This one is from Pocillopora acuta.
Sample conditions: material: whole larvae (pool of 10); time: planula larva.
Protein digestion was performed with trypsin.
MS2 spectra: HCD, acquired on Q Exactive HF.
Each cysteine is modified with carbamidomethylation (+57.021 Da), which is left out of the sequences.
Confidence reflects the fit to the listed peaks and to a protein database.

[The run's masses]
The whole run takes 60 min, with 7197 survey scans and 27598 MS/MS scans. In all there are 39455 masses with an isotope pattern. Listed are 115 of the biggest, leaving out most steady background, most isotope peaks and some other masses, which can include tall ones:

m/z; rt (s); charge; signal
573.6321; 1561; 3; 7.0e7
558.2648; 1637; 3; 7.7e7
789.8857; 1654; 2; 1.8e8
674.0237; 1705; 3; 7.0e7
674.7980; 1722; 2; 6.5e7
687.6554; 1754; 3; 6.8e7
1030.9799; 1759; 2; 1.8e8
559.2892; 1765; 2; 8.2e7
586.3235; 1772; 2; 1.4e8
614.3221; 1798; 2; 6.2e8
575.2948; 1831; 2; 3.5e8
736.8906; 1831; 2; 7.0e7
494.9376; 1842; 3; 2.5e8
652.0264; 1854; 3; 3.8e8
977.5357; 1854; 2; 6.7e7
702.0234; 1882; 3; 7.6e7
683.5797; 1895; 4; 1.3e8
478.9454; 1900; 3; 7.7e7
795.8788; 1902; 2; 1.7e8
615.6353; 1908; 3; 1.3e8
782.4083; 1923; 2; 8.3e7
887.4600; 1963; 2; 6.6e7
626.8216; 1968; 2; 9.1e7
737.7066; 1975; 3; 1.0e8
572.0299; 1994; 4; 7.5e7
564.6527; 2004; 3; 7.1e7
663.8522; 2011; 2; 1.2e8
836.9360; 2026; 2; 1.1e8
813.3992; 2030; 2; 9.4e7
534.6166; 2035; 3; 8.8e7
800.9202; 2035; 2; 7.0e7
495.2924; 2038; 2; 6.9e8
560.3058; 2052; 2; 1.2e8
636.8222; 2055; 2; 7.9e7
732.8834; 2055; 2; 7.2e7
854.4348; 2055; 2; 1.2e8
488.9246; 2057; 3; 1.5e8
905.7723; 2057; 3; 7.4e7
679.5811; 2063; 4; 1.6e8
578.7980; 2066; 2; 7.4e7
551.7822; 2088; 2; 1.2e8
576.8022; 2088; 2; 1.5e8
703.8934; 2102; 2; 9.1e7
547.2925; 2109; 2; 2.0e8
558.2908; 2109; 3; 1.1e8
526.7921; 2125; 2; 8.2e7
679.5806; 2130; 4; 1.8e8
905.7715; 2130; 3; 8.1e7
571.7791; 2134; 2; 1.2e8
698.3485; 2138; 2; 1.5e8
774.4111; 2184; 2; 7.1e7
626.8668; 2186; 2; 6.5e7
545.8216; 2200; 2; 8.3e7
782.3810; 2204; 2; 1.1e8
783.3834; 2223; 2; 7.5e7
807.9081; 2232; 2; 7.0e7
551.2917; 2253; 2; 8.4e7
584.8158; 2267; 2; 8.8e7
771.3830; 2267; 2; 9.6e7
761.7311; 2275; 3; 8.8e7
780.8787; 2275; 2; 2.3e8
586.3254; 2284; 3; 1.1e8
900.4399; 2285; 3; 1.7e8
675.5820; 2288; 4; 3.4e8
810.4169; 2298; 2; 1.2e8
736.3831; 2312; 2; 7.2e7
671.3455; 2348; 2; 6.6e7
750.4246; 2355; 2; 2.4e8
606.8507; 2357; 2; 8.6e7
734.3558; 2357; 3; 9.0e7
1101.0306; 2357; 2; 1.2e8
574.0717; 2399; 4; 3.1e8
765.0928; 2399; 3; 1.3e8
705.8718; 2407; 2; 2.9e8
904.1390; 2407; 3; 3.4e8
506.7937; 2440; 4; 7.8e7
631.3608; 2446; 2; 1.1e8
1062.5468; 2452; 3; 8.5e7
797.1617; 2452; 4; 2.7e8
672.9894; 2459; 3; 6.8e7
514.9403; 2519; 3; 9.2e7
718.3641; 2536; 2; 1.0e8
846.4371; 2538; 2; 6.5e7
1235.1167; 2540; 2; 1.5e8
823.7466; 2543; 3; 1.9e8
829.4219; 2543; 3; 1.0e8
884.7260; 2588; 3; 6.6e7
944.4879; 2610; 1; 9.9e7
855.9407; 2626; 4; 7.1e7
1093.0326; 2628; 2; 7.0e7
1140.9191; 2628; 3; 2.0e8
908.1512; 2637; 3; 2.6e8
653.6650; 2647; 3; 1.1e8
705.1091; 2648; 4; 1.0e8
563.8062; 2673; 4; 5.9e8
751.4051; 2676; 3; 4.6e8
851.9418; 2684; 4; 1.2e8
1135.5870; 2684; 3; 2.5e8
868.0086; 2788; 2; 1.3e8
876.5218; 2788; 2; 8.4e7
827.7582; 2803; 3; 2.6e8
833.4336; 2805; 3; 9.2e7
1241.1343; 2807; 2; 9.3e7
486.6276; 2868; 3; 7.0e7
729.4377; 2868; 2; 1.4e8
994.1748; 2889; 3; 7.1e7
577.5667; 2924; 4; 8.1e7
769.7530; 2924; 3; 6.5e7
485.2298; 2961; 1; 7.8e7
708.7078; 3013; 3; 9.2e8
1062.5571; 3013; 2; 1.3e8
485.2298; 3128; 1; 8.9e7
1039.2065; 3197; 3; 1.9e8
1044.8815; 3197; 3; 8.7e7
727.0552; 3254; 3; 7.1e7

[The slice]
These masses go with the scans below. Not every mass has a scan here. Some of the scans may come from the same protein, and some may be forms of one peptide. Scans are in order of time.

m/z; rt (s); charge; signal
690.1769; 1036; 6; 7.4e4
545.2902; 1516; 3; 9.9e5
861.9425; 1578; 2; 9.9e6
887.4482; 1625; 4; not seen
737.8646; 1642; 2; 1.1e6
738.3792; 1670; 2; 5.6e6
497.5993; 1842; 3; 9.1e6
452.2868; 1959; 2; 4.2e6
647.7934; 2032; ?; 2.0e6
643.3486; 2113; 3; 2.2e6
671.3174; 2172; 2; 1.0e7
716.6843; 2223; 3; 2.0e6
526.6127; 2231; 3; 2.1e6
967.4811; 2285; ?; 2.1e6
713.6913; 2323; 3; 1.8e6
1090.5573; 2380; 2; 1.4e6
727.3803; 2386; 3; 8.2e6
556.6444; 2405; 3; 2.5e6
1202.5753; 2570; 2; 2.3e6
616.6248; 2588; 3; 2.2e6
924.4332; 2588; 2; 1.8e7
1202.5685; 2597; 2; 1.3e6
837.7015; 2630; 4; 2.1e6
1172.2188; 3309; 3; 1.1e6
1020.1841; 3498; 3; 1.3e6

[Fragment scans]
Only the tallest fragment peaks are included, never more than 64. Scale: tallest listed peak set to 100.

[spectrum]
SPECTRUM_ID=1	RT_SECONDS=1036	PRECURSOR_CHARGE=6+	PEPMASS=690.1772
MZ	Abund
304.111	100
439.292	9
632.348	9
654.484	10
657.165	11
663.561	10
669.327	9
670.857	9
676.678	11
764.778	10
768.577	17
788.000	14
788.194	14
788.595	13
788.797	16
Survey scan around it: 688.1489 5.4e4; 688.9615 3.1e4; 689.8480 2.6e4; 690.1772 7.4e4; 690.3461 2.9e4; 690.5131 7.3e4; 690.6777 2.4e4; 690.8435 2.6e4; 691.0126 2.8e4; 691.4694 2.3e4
Fragment matches: -
Best candidate: unidentified

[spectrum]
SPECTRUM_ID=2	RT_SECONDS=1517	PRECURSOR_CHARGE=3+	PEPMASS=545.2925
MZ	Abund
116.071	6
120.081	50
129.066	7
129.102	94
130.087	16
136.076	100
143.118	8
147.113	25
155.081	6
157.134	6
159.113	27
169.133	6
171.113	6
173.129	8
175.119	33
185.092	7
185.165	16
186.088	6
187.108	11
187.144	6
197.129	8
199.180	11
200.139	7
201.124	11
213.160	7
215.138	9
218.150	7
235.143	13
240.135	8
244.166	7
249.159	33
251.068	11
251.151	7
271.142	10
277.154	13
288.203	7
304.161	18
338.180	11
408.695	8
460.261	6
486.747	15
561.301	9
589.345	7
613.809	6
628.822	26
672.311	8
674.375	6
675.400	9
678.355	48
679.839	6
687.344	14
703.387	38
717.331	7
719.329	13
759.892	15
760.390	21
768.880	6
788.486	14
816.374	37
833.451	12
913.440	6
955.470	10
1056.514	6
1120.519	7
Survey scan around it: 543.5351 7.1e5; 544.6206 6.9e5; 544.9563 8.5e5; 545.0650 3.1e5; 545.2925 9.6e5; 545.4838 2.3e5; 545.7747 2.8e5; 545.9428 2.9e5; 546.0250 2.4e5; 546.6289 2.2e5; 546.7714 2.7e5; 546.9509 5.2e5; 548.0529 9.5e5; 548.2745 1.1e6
Fragment matches: -
Best candidate: unassigned

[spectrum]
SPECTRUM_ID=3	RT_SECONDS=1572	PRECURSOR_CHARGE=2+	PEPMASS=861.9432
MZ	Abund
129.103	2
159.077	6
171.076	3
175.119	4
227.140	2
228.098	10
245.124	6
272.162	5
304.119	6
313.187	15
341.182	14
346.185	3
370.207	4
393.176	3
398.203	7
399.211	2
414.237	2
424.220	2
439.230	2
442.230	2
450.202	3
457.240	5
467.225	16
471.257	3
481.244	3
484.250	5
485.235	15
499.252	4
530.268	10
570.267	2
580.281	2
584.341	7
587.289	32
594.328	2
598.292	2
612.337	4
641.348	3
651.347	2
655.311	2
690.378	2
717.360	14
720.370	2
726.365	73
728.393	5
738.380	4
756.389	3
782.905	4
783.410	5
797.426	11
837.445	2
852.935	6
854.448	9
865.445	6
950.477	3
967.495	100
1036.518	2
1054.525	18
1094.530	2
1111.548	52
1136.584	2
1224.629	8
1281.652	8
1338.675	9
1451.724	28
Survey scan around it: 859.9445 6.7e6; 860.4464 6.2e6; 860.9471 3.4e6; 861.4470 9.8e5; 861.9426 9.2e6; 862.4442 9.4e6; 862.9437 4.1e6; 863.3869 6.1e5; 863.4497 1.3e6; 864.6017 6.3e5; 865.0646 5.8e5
Fragment matches:
159.077 → b2
171.076 → int P[Oxidation]G
175.119 → y1
227.140 → int LP[Oxidation]
228.098 → int P[Oxidation]GG
272.162 → b3
341.182 → int GLP[Oxidation]G
346.185 → y3
398.203 → int P[Oxidation]GGLG
414.237 → a5
424.220 → b5-H2O
442.230 → b5
471.257 → a6
481.244 → b6-H2O
484.250 → y10++
485.235 → int P[Oxidation]GGLGS
499.252 → b6
530.268 → y5
570.267 → y6-NH3
584.341 → a7
587.289 → y6
594.328 → b7-H2O
612.337 → b7
651.347 → b8-H2O
717.360 → y16-H2O++
726.365 → y16++
728.393 → a9
738.380 → b9-H2O
756.389 → b9
782.905 → y17++
783.410 → y17++ iso1
797.426 → y8
852.935 → p-H2O++
854.448 → y9
950.477 → y10-NH3
967.495 → y10
1036.518 → y11-H2O
1054.525 → y11
1094.530 → y12-NH3
1111.548 → y12
1136.584 → b13
1224.629 → y13
1281.652 → y14
1338.675 → y15
1451.724 → y16
Best candidate: TGLP[Oxidation]GGLGSP[Oxidation]GPIGPSGNR - 0.90
Protein: Uncharacterized protein (PMEA_00014103, A0AAU9WZH1, Pocillopora meandrina)

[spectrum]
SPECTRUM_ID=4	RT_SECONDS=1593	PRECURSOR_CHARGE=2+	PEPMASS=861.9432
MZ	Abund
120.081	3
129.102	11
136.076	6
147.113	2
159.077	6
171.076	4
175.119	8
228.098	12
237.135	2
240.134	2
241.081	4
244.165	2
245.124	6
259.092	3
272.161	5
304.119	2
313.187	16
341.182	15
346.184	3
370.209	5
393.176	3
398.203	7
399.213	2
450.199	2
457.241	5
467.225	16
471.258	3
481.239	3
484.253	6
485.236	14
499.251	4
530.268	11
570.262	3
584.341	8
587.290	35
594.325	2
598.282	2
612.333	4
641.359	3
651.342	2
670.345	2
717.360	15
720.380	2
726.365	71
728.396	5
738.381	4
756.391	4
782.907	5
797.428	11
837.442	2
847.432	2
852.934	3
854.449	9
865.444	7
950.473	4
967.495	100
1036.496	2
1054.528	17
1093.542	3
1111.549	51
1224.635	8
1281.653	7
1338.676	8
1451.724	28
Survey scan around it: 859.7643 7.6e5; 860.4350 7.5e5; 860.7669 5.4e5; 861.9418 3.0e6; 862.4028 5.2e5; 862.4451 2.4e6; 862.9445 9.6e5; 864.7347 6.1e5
Same precursor as scan 3 and at about the same time. The peaks in common include that scan's y11, y12, y13, y14, y15, y16, y16++ and y17++.
Fragment matches:
159.077 → b2
171.076 → int P[Oxidation]G
175.119 → y1
228.098 → int P[Oxidation]GG
244.165 → a3
272.161 → b3
341.182 → int GLP[Oxidation]G
346.184 → y3
398.203 → int P[Oxidation]GGLG
471.258 → a6
481.239 → b6-H2O
484.253 → y10++
485.236 → int P[Oxidation]GGLGS
499.251 → b6
530.268 → y5
570.262 → y6-NH3
584.341 → a7
587.290 → y6
594.325 → b7-H2O
612.333 → b7
651.342 → b8-H2O
717.360 → y16-H2O++
726.365 → y16++
728.396 → a9
738.381 → b9-H2O
756.391 → b9
782.907 → y17++
797.428 → y8
852.934 → p-H2O++
854.449 → y9
950.473 → y10-NH3
967.495 → y10
1054.528 → y11
1093.542 → y12-H2O
1111.549 → y12
1224.635 → y13
1281.653 → y14
1338.676 → y15
1451.724 → y16
Best candidate: TGLP[Oxidation]GGLGSP[Oxidation]GPIGPSGNR - 0.90
Protein: Uncharacterized protein (PMEA_00014103, A0AAU9WZH1, Pocillopora meandrina)

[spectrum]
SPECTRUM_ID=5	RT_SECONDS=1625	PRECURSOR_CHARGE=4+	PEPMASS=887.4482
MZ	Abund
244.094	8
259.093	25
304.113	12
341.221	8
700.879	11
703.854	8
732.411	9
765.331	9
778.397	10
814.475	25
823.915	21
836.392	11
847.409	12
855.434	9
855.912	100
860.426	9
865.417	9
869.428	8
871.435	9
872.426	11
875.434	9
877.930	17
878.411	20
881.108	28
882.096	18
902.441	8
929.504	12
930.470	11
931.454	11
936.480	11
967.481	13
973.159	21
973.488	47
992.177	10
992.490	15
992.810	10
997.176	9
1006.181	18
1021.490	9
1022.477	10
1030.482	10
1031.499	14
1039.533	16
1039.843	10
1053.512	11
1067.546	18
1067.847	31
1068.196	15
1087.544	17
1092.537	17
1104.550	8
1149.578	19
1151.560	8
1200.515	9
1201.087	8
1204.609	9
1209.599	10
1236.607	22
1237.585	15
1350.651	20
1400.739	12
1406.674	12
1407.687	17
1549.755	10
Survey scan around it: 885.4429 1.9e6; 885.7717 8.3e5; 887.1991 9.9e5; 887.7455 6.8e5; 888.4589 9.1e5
Fragment matches: -
Best candidate: unknown

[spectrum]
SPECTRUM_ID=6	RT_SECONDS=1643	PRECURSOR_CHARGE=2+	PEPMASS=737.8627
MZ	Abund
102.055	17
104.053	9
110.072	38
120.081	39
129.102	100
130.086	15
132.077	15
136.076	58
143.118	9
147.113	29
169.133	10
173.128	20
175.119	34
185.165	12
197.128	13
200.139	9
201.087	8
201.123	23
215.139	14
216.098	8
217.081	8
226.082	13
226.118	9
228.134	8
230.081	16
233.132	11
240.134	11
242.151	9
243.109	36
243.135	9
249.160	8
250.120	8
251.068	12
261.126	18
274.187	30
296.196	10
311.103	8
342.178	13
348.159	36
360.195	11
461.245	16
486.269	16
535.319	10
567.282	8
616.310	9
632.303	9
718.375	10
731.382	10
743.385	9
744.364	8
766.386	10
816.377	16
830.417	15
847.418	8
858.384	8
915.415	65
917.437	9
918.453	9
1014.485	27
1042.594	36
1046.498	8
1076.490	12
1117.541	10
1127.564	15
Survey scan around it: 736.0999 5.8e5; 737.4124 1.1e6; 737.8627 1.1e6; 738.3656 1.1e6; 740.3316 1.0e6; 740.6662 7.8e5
Fragment matches:
102.055 → immonium E
104.053 → immonium M
173.128 → a2
175.119 → y1
201.123 → b2
274.187 → y2
348.159 → b3
360.195 → int M[Oxidation]LV
461.245 → b4
486.269 → y4
731.382 → b7
744.364 → y6
858.384 → y7
915.415 → y8
1014.485 → y9
1127.564 → y10
Best candidate: SIM[Oxidation]LVGNEEPDVR - 0.99
Protein: MRH domain-containing protein (pdam_00010200, A0A3M6T4B1, Pocillopora damicornis)

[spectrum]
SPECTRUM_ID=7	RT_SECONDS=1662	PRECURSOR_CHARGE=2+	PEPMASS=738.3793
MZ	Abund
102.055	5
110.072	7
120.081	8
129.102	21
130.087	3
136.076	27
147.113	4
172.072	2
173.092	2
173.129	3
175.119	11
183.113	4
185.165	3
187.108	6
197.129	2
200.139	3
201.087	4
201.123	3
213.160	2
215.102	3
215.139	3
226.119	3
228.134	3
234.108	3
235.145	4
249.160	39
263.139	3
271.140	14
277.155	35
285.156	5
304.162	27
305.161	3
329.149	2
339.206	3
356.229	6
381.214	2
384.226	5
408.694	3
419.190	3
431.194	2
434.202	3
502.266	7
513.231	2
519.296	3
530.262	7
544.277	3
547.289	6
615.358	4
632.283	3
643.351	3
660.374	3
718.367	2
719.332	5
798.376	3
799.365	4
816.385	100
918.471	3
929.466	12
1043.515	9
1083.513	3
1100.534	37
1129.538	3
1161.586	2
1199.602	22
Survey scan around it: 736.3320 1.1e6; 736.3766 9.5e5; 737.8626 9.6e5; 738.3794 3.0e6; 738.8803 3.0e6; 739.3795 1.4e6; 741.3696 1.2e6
Fragment matches:
102.055 → immonium E
136.076 → immonium Y
172.072 → int GN
175.119 → y1
187.108 → int VD-CO
200.139 → int NL-CO
215.102 → int VD
228.134 → int NL
235.145 → int YV-CO
249.160 → a2
263.139 → int YV
271.140 → int VGN
277.155 → b2
285.156 → int GNL
304.162 → y2
384.226 → int VGNL
408.694 → y7++
419.190 → y3
434.202 → int YVGN
513.231 → int PSNVD
519.296 → a5
530.262 → b5-NH3
547.289 → b5
643.351 → b6-NH3
660.374 → b6
719.332 → y6
798.376 → y7-H2O
799.365 → y7-NH3
816.385 → y7
929.466 → y8
1043.515 → y9
1083.513 → y10-NH3
1100.534 → y10
1199.602 → y11
Best candidate: IYVGNLPSNVDER - 0.99
Protein: RRM domain-containing protein (pdam_00003692, A0A3M6UEI9, Pocillopora damicornis)

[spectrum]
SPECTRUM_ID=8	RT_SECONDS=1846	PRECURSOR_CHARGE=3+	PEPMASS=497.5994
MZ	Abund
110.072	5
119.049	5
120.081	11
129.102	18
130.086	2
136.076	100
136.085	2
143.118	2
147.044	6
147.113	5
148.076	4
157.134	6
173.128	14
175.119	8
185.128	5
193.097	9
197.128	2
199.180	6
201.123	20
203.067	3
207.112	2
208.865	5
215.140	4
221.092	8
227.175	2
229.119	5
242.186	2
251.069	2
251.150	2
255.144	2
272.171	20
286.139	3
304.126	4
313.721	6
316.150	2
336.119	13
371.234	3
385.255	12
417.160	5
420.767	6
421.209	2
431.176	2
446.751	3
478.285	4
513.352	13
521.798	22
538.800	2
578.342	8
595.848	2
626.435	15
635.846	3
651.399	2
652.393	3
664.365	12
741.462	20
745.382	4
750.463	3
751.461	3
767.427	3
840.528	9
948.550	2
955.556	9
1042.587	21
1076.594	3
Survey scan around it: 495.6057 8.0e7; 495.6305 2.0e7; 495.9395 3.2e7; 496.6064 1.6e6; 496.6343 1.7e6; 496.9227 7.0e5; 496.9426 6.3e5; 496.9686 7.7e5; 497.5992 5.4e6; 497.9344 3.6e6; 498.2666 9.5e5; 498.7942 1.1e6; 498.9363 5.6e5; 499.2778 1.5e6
Fragment matches:
136.076 → immonium Y
173.128 → int IS-CO
175.119 → y1
193.097 → a2
201.123 → int IS
203.067 → int SD
221.092 → b2
229.119 → int DI
242.186 → int LK
255.144 → y2-NH3
272.171 → y2
286.139 → int GDI
313.721 → y5++
316.150 → int DIS
336.119 → b3
371.234 → y6++
385.255 → y3
417.160 → int SDVD
420.767 → y7++
431.176 → int DISD
478.285 → y8++
513.352 → y4
521.798 → y9++
578.342 → y10++
626.435 → y5
664.365 → y12++
741.462 → y6
840.528 → y7
955.556 → y8
1042.587 → y9
Best candidate: YGDISDVDLKIPR - 0.99
Protein: RRM domain-containing protein (pdam_00003692, A0A3M6UEI9, Pocillopora damicornis)

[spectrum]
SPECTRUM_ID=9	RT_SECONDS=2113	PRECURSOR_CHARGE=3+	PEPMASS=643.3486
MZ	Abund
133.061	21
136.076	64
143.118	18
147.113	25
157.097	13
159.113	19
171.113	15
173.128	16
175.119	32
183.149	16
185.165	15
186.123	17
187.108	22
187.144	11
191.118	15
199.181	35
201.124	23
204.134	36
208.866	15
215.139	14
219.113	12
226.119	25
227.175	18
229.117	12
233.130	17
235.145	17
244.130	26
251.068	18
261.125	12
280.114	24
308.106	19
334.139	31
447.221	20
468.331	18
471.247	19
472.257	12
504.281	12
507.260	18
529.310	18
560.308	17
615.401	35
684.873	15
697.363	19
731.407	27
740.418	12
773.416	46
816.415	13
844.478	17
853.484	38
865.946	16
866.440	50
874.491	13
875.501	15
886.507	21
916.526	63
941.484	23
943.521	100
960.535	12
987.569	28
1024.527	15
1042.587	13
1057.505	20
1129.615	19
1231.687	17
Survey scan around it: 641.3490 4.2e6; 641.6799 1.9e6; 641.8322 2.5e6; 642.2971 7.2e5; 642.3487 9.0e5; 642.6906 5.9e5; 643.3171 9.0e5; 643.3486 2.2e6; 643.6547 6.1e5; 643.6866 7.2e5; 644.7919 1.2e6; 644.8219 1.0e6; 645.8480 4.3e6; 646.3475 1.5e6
Fragment matches:
147.113 → y1
186.123 → y2-H2O
187.108 → y2-NH3
204.134 → y2
447.221 → y5
468.331 → b4
471.247 → y9++
560.308 → y6
615.401 → b5
684.873 → b12++
697.363 → y7
916.526 → b8
941.484 → y9
987.569 → b9
1231.687 → b11
Best candidate: RLVVFVSDAPFHIAGDGK - 0.99
Protein: Integrin beta (pdam_00001495, A0A3M6U5J8, Pocillopora damicornis)

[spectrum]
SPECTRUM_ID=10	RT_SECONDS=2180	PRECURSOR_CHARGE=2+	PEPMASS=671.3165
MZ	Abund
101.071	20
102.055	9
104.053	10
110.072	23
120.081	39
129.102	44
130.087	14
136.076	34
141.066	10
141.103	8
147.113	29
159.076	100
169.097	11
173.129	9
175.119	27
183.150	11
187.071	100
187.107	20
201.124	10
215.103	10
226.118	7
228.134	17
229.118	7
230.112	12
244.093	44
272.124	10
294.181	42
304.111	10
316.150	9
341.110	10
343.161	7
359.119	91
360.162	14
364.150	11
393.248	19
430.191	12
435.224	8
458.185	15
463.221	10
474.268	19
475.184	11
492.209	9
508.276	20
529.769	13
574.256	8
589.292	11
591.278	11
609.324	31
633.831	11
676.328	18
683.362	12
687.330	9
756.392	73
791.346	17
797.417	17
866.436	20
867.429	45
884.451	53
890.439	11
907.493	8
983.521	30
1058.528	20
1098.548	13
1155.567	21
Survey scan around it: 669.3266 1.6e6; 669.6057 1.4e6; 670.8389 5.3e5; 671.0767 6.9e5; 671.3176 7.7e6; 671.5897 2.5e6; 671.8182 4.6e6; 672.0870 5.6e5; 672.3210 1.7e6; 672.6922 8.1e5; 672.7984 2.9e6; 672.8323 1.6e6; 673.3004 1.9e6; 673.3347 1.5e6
Fragment matches:
101.071 → immonium Q
120.081 → immonium F
129.102 → y1-H2O
130.087 → y1-NH3
147.113 → y1
159.076 → a2
187.071 → b2
187.107 → int DV-CO
215.103 → int DV
228.134 → int VQ
244.093 → b3
272.124 → int GDV
294.181 → y2
316.150 → int TDV
341.110 → b4-H2O
343.161 → int DVQ
359.119 → b4
364.150 → int FTD
393.248 → y3
430.191 → a5
458.185 → b5
463.221 → int FTDV
492.209 → int QFTD
508.276 → y4
609.324 → y5
756.392 → y6
866.436 → y7-H2O
867.429 → y7-NH3
884.451 → y7
983.521 → y8
1098.548 → y9
1155.567 → y10
Best candidate: DAGDVQFTDVFK - 0.99
Protein: RRM domain-containing protein (pdam_00003692, A0A3M6UEI9, Pocillopora damicornis)

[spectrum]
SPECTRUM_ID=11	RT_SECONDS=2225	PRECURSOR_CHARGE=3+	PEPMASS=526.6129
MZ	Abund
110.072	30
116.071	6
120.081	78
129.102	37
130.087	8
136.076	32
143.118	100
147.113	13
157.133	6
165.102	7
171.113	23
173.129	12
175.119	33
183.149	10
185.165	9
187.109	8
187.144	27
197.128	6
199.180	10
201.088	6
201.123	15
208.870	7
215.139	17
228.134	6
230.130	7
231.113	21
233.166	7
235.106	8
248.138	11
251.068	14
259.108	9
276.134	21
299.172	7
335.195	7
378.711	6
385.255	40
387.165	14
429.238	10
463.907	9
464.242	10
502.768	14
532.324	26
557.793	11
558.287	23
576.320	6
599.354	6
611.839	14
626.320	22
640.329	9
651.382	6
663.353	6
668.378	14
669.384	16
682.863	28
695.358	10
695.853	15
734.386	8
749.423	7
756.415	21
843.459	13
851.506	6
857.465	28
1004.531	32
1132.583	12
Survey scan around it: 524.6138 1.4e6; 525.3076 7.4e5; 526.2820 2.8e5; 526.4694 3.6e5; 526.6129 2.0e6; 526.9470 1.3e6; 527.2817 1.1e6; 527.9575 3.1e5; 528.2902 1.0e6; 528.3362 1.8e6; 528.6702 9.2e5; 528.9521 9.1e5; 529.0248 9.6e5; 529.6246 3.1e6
Fragment matches:
110.072 → immonium H
120.081 → immonium F
143.118 → a2
171.113 → b2
175.119 → y1
248.138 → int QF-CO
276.134 → int QF
299.172 → b3
335.195 → y5++
378.711 → y6++
385.255 → y3
429.238 → y7++
502.768 → y8++
532.324 → y4
557.793 → y9-H2O++
558.287 → y9-NH3++
640.329 → y10++
669.384 → y5
695.358 → y11-H2O++
695.853 → y11-NH3++
756.415 → y6
857.465 → y7
1004.531 → y8
1132.583 → y9
Best candidate: GIQFQFTSHFPIR - 0.99
Protein: DSBA-like thioredoxin domain-containing protein (PMEA_00023262, A0AAU9XFN4, Pocillopora meandrina)

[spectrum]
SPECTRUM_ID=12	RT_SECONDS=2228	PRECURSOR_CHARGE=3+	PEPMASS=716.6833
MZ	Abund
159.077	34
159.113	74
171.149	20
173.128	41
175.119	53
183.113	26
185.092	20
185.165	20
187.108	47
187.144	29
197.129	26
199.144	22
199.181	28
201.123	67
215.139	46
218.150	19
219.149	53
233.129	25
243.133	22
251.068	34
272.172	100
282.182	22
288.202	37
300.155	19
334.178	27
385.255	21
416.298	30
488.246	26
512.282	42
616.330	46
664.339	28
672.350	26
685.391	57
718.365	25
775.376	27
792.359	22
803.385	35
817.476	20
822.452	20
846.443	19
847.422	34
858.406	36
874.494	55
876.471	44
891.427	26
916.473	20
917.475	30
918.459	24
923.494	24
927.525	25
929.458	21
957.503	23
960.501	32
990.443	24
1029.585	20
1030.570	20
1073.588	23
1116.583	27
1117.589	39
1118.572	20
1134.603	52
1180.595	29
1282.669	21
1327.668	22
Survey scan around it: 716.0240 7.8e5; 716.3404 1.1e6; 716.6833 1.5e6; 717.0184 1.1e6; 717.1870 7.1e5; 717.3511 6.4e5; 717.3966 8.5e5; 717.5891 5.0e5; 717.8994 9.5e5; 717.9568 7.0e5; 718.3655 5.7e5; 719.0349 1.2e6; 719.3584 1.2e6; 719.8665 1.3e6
Fragment matches:
159.113 → a2
187.108 → b2
201.123 → y2-NH3
218.150 → y2
334.178 → b3
664.339 → y11++
685.391 → y6
803.385 → b7-H2O
822.452 → y7
858.406 → y14++
923.494 → y8
1180.595 → y10
1327.668 → y11
Best candidate: SVFVDCLFEQTHPEIQAK - 0.99
Protein: 116 kDa U5 small nuclear ribonucleoprotein component (pdam_00008167, A0A3M6TCC4, Pocillopora damicornis)

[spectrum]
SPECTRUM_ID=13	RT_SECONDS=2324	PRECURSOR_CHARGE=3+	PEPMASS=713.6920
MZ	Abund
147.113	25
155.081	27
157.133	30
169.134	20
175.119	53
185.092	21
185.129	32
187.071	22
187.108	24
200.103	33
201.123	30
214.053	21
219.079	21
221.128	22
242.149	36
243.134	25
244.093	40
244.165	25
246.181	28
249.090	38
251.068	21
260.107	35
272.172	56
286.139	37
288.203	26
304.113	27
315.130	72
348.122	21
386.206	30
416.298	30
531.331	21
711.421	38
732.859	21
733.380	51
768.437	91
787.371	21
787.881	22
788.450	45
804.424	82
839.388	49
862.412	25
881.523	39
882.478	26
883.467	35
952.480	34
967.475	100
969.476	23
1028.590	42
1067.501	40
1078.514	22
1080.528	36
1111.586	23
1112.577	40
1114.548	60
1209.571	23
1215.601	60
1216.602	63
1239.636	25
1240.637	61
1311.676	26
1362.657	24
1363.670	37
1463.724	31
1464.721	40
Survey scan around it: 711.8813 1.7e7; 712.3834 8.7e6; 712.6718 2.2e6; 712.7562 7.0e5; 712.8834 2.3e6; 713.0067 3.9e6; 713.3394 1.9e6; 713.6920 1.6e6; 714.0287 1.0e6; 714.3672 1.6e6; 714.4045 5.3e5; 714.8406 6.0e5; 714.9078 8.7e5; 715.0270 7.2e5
Fragment matches:
147.113 → y1
185.092 → b2-CH4SO
246.181 → y2
249.090 → b2
952.480 → y9
1067.501 → y10
Best candidate: TM[Oxidation]LELLNQLDGFDSKGDVK - 0.90
Protein: AAA+ ATPase domain-containing protein (pdam_00019839, A0A3M6U683, Pocillopora damicornis)

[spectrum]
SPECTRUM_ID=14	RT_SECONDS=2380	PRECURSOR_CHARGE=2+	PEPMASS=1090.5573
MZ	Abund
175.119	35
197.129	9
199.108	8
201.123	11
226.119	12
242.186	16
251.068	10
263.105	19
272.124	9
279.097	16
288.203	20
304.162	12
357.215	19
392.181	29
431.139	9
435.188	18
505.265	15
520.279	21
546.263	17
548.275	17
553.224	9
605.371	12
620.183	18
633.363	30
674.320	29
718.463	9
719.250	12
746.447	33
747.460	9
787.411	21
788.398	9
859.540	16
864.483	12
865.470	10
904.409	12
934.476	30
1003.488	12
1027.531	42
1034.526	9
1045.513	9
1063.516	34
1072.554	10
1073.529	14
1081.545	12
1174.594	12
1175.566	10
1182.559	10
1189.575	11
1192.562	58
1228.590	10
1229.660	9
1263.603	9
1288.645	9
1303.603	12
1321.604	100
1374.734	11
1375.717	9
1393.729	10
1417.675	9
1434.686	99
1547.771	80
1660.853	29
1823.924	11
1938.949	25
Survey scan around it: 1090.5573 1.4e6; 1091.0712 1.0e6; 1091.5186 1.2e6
Fragment matches:
175.119 → y1
242.186 → b2
279.097 → int DY
304.162 → y2
357.215 → b3
392.181 → int DYL
505.265 → int DYLL
520.279 → b4
546.263 → y4
605.371 → a5
633.363 → b5
674.320 → y5
746.447 → b6
787.411 → y6
859.540 → b7
934.476 → y7
1045.513 → y8-H2O
1063.516 → y8
1192.562 → y9
1303.603 → y10-H2O
1321.604 → y10
1375.717 → b11-H2O
1393.729 → b11
1417.675 → y11-NH3
1434.686 → y11
1547.771 → y12
1660.853 → y13
1823.924 → y14
1938.949 → y15
Best candidate: IKDYLLLEEEFIQNQER - 0.90
Protein: AAA+ ATPase domain-containing protein (pdam_00019839, A0A3M6U683, Pocillopora damicornis)

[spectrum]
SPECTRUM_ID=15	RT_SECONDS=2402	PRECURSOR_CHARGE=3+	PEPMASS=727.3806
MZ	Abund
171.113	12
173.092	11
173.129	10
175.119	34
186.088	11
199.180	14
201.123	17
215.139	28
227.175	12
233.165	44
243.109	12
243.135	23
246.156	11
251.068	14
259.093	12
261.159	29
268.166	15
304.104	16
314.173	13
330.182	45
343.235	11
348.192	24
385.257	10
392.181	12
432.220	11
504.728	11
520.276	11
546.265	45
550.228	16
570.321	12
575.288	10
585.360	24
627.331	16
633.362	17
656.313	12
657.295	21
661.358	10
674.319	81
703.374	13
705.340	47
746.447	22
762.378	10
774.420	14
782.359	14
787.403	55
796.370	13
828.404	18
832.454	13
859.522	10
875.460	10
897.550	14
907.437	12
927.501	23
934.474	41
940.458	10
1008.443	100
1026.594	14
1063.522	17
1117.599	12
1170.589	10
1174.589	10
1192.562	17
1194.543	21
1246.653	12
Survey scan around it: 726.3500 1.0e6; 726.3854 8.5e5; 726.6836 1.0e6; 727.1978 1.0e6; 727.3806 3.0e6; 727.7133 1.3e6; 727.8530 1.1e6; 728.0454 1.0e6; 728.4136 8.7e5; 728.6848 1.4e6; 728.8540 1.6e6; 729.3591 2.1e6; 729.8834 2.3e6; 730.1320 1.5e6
Same neutral mass as scan 14, at another charge and at about the same time. Recurring here: scan 14's b7, y1, y4, y5, y6, y7, y8 and y9.
Fragment matches:
175.119 → y1
392.181 → int DYL
432.220 → y3
520.276 → b4
546.265 → y4
633.362 → b5
656.313 → y5-H2O
657.295 → y5-NH3
674.319 → y5
746.447 → b6
787.403 → y6
859.522 → b7
934.474 → y7
1063.522 → y8
1117.599 → b9
1192.562 → y9
1246.653 → b10
Best candidate: IKDYLLLEEEFIQNQER - 0.99
Protein: AAA+ ATPase domain-containing protein (pdam_00019839, A0A3M6U683, Pocillopora damicornis)

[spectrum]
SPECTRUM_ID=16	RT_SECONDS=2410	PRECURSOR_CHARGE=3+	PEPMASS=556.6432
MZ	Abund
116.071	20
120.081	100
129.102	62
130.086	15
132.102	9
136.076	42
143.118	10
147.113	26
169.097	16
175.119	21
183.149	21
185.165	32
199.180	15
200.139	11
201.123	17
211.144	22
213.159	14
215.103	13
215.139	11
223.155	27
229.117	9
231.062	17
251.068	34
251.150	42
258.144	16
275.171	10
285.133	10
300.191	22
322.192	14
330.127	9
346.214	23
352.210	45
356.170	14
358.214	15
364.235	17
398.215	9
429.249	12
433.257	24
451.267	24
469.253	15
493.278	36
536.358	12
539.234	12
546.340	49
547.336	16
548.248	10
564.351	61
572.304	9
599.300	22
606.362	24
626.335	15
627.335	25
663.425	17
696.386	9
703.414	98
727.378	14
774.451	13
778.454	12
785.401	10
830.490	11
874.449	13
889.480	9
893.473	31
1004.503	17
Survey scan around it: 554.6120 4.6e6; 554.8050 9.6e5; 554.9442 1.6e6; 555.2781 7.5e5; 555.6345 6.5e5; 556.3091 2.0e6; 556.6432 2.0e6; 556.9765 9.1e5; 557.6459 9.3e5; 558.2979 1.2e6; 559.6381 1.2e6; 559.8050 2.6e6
Fragment matches:
120.081 → immonium F
129.102 → y1-H2O
130.086 → y1-NH3
147.113 → y1
169.097 → int AP
183.149 → int PL-CO
185.165 → int LV-CO
201.123 → int LS
211.144 → int PL
213.159 → int LV
215.103 → int VD
223.155 → a2
231.062 → int DD
251.150 → b2
258.144 → y2-NH3
275.171 → y2
300.191 → int SLV
330.127 → int VDD
352.210 → y6++
358.214 → int PLF
364.235 → b3
429.249 → int APLF
433.257 → b4-H2O
451.267 → b4
493.278 → y4
536.358 → a5
546.340 → b5-H2O
564.351 → b5
606.362 → y5
663.425 → b6
703.414 → y6
774.451 → y7
889.480 → y8
893.473 → b8
1004.503 → y9
Best candidate: HILSLVDDAPLFAQK selected as M+1 - 0.99
Protein: Integrin beta (pdam_00001495, A0A3M6U5J8, Pocillopora damicornis)

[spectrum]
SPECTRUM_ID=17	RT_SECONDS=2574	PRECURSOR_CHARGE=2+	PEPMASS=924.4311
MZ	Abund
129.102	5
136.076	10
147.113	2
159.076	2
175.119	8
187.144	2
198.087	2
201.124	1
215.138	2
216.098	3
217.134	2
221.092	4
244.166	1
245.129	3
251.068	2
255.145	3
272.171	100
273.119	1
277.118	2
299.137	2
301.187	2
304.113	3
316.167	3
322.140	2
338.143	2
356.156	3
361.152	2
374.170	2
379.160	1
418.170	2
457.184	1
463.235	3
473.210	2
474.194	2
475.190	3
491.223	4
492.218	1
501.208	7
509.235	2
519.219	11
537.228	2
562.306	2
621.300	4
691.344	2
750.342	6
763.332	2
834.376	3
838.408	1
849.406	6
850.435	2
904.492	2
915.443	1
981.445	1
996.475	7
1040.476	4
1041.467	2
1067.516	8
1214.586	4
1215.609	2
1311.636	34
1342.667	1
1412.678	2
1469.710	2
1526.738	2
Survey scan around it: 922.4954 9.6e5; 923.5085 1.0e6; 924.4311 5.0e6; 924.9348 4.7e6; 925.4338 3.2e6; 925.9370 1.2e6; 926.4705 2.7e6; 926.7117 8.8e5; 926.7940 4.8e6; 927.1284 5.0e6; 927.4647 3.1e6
Fragment matches:
136.076 → immonium Y
159.076 → int GT
175.119 → y1
198.087 → int GTG-H2O
216.098 → int GTG
217.134 → int PF-CO
221.092 → b2
245.129 → int PF
255.145 → y2-NH3
272.171 → y2
273.119 → int GTGG
277.118 → int EF
316.167 → int PFA
322.140 → b3
361.152 → b4-H2O
379.160 → b4
418.170 → b5-H2O
463.235 → int PFAF
509.235 → a6
519.219 → b6-H2O
537.228 → b6
562.306 → int PFAFV
621.300 → y5
691.344 → int PFAFVE
750.342 → y6
763.332 → b8-H2O
834.376 → b9-H2O
849.406 → y7
981.445 → b10-H2O
996.475 → y8
1067.516 → y9
1214.586 → y10
1311.636 → y11
1412.678 → y12
1469.710 → y13
1526.738 → y14
Best candidate: YGTGGTPFAFVEFSDPR - 0.99
Protein: RRM domain-containing protein (pdam_00003692, A0A3M6UEI9, Pocillopora damicornis)

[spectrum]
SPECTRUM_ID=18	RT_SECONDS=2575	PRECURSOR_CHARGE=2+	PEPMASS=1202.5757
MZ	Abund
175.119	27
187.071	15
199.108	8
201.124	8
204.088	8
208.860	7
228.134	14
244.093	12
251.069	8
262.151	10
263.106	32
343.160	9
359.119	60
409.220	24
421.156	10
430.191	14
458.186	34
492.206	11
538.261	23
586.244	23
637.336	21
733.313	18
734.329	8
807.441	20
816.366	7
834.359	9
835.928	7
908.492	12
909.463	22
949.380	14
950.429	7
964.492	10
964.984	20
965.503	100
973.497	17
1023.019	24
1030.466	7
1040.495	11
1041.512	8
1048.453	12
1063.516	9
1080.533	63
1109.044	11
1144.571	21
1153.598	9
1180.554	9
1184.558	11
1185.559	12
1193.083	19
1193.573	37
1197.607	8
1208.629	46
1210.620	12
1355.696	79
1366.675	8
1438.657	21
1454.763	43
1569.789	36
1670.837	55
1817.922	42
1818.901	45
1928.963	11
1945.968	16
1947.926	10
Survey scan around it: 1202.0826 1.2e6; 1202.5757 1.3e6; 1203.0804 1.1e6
Fragment matches:
175.119 → y1
187.071 → b2
228.134 → int VQ
244.093 → b3
262.151 → y2
343.160 → int DVQ
359.119 → b4
409.220 → y3
430.191 → a5
458.186 → b5
492.206 → int QFTD
538.261 → y4
586.244 → b6
637.336 → y5
733.313 → b7
807.441 → y7
834.359 → b8
835.928 → y15++
908.492 → y8
909.463 → y16++
949.380 → b9
964.492 → y17-H2O++
964.984 → y17-NH3++
965.503 → y9
973.497 → y17++
1023.019 → y18++
1048.453 → b10
1063.516 → y10-NH3
1080.533 → y10
1109.044 → y20++
1144.571 → y21++
1193.083 → p-H2O++
1193.573 → p-NH3++
1208.629 → y11
1355.696 → y12
1438.657 → b13
1454.763 → y13
1569.789 → y14
1670.837 → y15
1817.922 → y16
1928.963 → y17-NH3
1945.968 → y17
Best candidate: DAGDVQFTDVFKDGTGIVEFSR selected as M+1 - 0.99
Protein: RRM domain-containing protein (pdam_00003692, A0A3M6UEI9, Pocillopora damicornis)

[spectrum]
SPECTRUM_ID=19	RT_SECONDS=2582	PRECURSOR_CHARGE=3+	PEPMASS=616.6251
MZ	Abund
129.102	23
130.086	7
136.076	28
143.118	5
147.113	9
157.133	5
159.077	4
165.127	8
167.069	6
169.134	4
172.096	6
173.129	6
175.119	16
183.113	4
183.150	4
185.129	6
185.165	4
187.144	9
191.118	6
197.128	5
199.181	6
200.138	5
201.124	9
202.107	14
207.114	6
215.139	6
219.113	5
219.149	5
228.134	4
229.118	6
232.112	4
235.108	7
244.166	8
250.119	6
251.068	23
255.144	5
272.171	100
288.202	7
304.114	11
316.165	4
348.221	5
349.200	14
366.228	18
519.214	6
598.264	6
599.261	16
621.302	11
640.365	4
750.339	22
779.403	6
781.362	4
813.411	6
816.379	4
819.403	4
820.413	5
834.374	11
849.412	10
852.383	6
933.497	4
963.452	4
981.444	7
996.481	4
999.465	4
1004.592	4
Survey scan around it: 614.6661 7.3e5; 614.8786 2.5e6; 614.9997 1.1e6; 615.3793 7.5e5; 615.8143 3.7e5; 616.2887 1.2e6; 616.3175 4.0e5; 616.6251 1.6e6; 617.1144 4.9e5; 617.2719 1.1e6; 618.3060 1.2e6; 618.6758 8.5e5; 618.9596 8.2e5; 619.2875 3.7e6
The same neutral mass as scan 17, at another charge and at about the same time. The peaks in common include that scan's y1, y2, y5, y6, y7 and y8.
Fragment matches:
136.076 → immonium Y
175.119 → y1
255.144 → y2-NH3
272.171 → y2
316.165 → int PFA
519.214 → b6-H2O
621.302 → y5
750.339 → y6
781.362 → b8
834.374 → b9-H2O
849.412 → y7
852.383 → b9
981.444 → b10-H2O
996.481 → y8
999.465 → b10
Best candidate: YGTGGTPFAFVEFSDPR - 0.90
Protein: RRM domain-containing protein (pdam_00003692, A0A3M6UEI9, Pocillopora damicornis)

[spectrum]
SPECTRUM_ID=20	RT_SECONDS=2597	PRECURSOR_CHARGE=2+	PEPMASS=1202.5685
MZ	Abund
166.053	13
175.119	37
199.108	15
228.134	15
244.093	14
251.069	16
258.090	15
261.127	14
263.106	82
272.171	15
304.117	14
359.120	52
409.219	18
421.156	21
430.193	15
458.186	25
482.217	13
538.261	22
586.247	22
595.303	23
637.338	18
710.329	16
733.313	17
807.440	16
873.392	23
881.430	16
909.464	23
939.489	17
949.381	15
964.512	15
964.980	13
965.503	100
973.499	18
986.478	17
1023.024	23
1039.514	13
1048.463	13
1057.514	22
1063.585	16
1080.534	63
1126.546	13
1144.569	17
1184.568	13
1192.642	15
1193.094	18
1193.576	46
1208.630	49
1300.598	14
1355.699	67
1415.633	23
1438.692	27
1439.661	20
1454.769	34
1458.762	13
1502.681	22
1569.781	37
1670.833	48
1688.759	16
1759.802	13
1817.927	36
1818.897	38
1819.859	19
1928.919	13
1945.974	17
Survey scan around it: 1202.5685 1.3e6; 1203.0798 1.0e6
Fragment matches:
175.119 → y1
228.134 → int VQ
244.093 → b3
359.120 → b4
409.219 → y3
430.193 → a5
458.186 → b5
538.261 → y4
586.247 → b6
637.338 → y5
733.313 → b7
807.440 → y7
909.464 → y16++
949.381 → b9
964.980 → y17-NH3++
965.503 → y9
973.499 → y17++
1023.024 → y18++
1048.463 → b10
1080.534 → y10
1144.569 → y21++
1193.094 → p-H2O++
1193.576 → p-NH3++
1208.630 → y11
1355.699 → y12
1454.769 → y13
1569.781 → y14
1670.833 → y15
1817.927 → y16
1928.919 → y17-NH3
1945.974 → y17
Best candidate: DAGDVQFTDVFKDGTGIVEFSR selected as M+1 - 0.90
Protein: RRM domain-containing protein (pdam_00003692, A0A3M6UEI9, Pocillopora damicornis)

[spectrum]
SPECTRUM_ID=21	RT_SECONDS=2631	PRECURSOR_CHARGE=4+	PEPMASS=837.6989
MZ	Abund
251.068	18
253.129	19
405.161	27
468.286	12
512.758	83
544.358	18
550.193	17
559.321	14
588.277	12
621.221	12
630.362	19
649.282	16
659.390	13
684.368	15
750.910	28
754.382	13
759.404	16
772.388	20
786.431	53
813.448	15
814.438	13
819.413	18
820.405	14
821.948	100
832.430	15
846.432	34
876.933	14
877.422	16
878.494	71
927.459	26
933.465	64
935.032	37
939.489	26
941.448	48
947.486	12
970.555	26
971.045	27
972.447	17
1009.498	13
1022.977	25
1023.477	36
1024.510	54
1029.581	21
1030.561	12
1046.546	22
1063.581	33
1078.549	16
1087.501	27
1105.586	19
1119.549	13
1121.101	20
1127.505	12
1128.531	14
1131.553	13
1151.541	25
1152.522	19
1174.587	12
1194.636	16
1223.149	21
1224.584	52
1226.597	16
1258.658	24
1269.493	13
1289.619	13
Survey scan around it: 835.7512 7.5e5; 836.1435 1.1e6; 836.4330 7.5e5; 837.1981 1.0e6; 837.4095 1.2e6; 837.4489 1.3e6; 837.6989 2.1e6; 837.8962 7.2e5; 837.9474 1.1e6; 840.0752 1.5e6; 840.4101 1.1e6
Fragment matches:
468.286 → b5-H2O
544.358 → y4
659.390 → y5
750.910 → y12++
786.431 → y13++
813.448 → y14-NH3++
821.948 → y14++
878.494 → y15++
935.032 → y16++
970.555 → y17++
1063.581 → y19++
1121.101 → y20++
1194.636 → y21++
1223.149 → y22++
1258.658 → y23++
Best candidate: VLSSVLTEAGFDGEALIAATQDQQIKDQLRK selected as M+3 - 0.90
Protein: DSBA-like thioredoxin domain-containing protein (PMEA_00023262, A0AAU9XFN4, Pocillopora meandrina)

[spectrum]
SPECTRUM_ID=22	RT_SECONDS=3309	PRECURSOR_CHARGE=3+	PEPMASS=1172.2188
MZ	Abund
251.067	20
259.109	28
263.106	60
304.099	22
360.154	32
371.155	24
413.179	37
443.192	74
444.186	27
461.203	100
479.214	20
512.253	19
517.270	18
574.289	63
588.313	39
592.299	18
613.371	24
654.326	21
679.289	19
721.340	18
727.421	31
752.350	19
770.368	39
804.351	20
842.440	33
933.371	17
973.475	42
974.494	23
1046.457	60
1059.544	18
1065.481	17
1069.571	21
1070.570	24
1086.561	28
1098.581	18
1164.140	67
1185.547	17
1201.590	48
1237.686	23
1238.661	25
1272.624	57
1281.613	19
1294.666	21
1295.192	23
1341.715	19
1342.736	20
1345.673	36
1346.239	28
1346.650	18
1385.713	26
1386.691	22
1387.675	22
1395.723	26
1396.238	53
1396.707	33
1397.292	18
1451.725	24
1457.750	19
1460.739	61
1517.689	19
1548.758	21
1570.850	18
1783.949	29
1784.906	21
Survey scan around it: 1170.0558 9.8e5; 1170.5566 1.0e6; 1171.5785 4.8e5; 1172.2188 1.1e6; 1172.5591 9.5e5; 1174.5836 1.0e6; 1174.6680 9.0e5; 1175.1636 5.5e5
Fragment matches:
592.299 → y10-H2O++
613.371 → y5
727.421 → y6
842.440 → y7
933.371 → b7
973.475 → y8
1046.457 → b8
1065.481 → b17++
1086.561 → y9
1201.590 → y10
1272.624 → y11
1385.713 → y12
1548.758 → y13
Best candidate: FFHEEQDLPTTTYDIEYLADLMDNPDLIR - 0.90
Protein: 116 kDa U5 small nuclear ribonucleoprotein component (pdam_00008167, A0A3M6TCC4, Pocillopora damicornis)

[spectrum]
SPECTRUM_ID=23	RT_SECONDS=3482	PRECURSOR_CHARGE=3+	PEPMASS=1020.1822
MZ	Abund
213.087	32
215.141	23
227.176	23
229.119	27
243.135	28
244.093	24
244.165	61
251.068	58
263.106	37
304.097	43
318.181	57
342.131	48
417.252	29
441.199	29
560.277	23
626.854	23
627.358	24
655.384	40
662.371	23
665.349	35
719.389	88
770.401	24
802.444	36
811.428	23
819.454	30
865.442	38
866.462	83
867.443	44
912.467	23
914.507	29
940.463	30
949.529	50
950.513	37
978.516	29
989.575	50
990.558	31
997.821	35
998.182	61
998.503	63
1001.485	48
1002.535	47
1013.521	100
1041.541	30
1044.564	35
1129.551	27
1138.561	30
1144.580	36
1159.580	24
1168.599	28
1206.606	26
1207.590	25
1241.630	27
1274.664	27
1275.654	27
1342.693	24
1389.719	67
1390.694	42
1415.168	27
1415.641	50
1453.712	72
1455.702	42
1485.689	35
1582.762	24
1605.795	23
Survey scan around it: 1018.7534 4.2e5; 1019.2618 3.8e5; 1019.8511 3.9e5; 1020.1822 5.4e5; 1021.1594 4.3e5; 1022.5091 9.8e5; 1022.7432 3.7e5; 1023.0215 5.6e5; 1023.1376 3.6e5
Fragment matches:
318.181 → b3
342.131 → int EPD
417.252 → b4
441.199 → int PDEV
655.384 → y7-CH4SO
662.371 → y6
719.389 → y7
866.462 → y8
949.529 → y9-CH4SO
1013.521 → y9
1241.630 → y11
1275.654 → b12
1389.719 → y13-CH4SO
1453.712 → y13
1582.762 → y14
Best candidate: GIFVFTPDPTVTSIEPDEVFFGGGLM[Oxidation]LR selected as M+1 - 0.90
Protein: Sema domain-containing protein (pdam_00005477, A0A3M6TAE9, Pocillopora damicornis)

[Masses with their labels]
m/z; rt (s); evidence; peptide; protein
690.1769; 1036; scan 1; no label; -
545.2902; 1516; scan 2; no label; -
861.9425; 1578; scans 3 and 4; TGLP[Oxidation]GGLGSP[Oxidation]GPIGPSGNR; Uncharacterized protein (A0AAU9WZH1)
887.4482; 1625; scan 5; no label; -
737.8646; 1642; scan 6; SIM[Oxidation]LVGNEEPDVR; MRH domain-containing protein (A0A3M6T4B1)
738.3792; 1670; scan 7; IYVGNLPSNVDER; RRM domain-containing protein (A0A3M6UEI9)
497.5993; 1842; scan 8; YGDISDVDLKIPR; RRM domain-containing protein (A0A3M6UEI9)
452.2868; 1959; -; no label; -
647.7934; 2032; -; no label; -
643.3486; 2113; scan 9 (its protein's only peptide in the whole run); RLVVFVSDAPFHIAGDGK; Integrin beta (A0A3M6U5J8) (rests on one peptide)
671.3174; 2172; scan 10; DAGDVQFTDVFK; RRM domain-containing protein (A0A3M6UEI9)
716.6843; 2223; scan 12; SVFVDCLFEQTHPEIQAK; 116 kDa U5 small nuclear ribonucleoprotein component (A0A3M6TCC4)
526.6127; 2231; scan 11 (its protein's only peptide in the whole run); GIQFQFTSHFPIR; DSBA-like thioredoxin domain-containing protein (A0AAU9XFN4) (rests on one peptide)
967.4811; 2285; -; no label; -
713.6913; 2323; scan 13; TM[Oxidation]LELLNQLDGFDSKGDVK; AAA+ ATPase domain-containing protein (A0A3M6U683)
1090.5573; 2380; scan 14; IKDYLLLEEEFIQNQER; AAA+ ATPase domain-containing protein (A0A3M6U683)
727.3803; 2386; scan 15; IKDYLLLEEEFIQNQER; AAA+ ATPase domain-containing protein (A0A3M6U683)
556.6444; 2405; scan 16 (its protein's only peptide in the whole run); HILSLVDDAPLFAQK selected as M+1; Integrin beta (A0A3M6U5J8) (rests on one peptide)
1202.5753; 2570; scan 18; DAGDVQFTDVFKDGTGIVEFSR selected as M+1; RRM domain-containing protein (A0A3M6UEI9)
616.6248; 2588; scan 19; YGTGGTPFAFVEFSDPR; RRM domain-containing protein (A0A3M6UEI9)
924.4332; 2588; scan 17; YGTGGTPFAFVEFSDPR; RRM domain-containing protein (A0A3M6UEI9)
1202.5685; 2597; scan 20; DAGDVQFTDVFKDGTGIVEFSR selected as M+1; RRM domain-containing protein (A0A3M6UEI9)
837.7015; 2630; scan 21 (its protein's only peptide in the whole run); VLSSVLTEAGFDGEALIAATQDQQIKDQLRK selected as M+3; DSBA-like thioredoxin domain-containing protein (A0AAU9XFN4) (rests on one peptide)
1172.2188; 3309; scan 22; FFHEEQDLPTTTYDIEYLADLMDNPDLIR; 116 kDa U5 small nuclear ribonucleoprotein component (A0A3M6TCC4)
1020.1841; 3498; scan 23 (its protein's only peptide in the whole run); GIFVFTPDPTVTSIEPDEVFFGGGLM[Oxidation]LR selected as M+1; Sema domain-containing protein (A0A3M6TAE9) (rests on one peptide)

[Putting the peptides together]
- Scans 7, 8, 10, 17, 18, 19 and 20: 5 peptides of RRM domain-containing protein (pdam_00003692, A0A3M6UEI9, Pocillopora damicornis). These scans cover residues 12-24, 33-62 and 151-172 of its 268 residues.
- Scans 9 and 16: 2 peptides of Integrin beta (pdam_00001495, A0A3M6U5J8, Pocillopora damicornis). These scans cover residues 252-266 and 306-323 of its 857 residues.
- Scans 11 and 21: 2 peptides of DSBA-like thioredoxin domain-containing protein (PMEA_00023262, A0AAU9XFN4, Pocillopora meandrina). These scans cover residues 297-309 and 345-375 of its 427 residues.
- Scans 12 and 22: 2 peptides of 116 kDa U5 small nuclear ribonucleoprotein component (pdam_00008167, A0A3M6TCC4, Pocillopora damicornis). These scans cover residues 97-125 and 138-155 of its 969 residues.
- Scans 13, 14 and 15: 2 peptides of AAA+ ATPase domain-containing protein (pdam_00019839, A0A3M6U683, Pocillopora damicornis). These scans cover residues 68-84 and 308-326 of its 440 residues.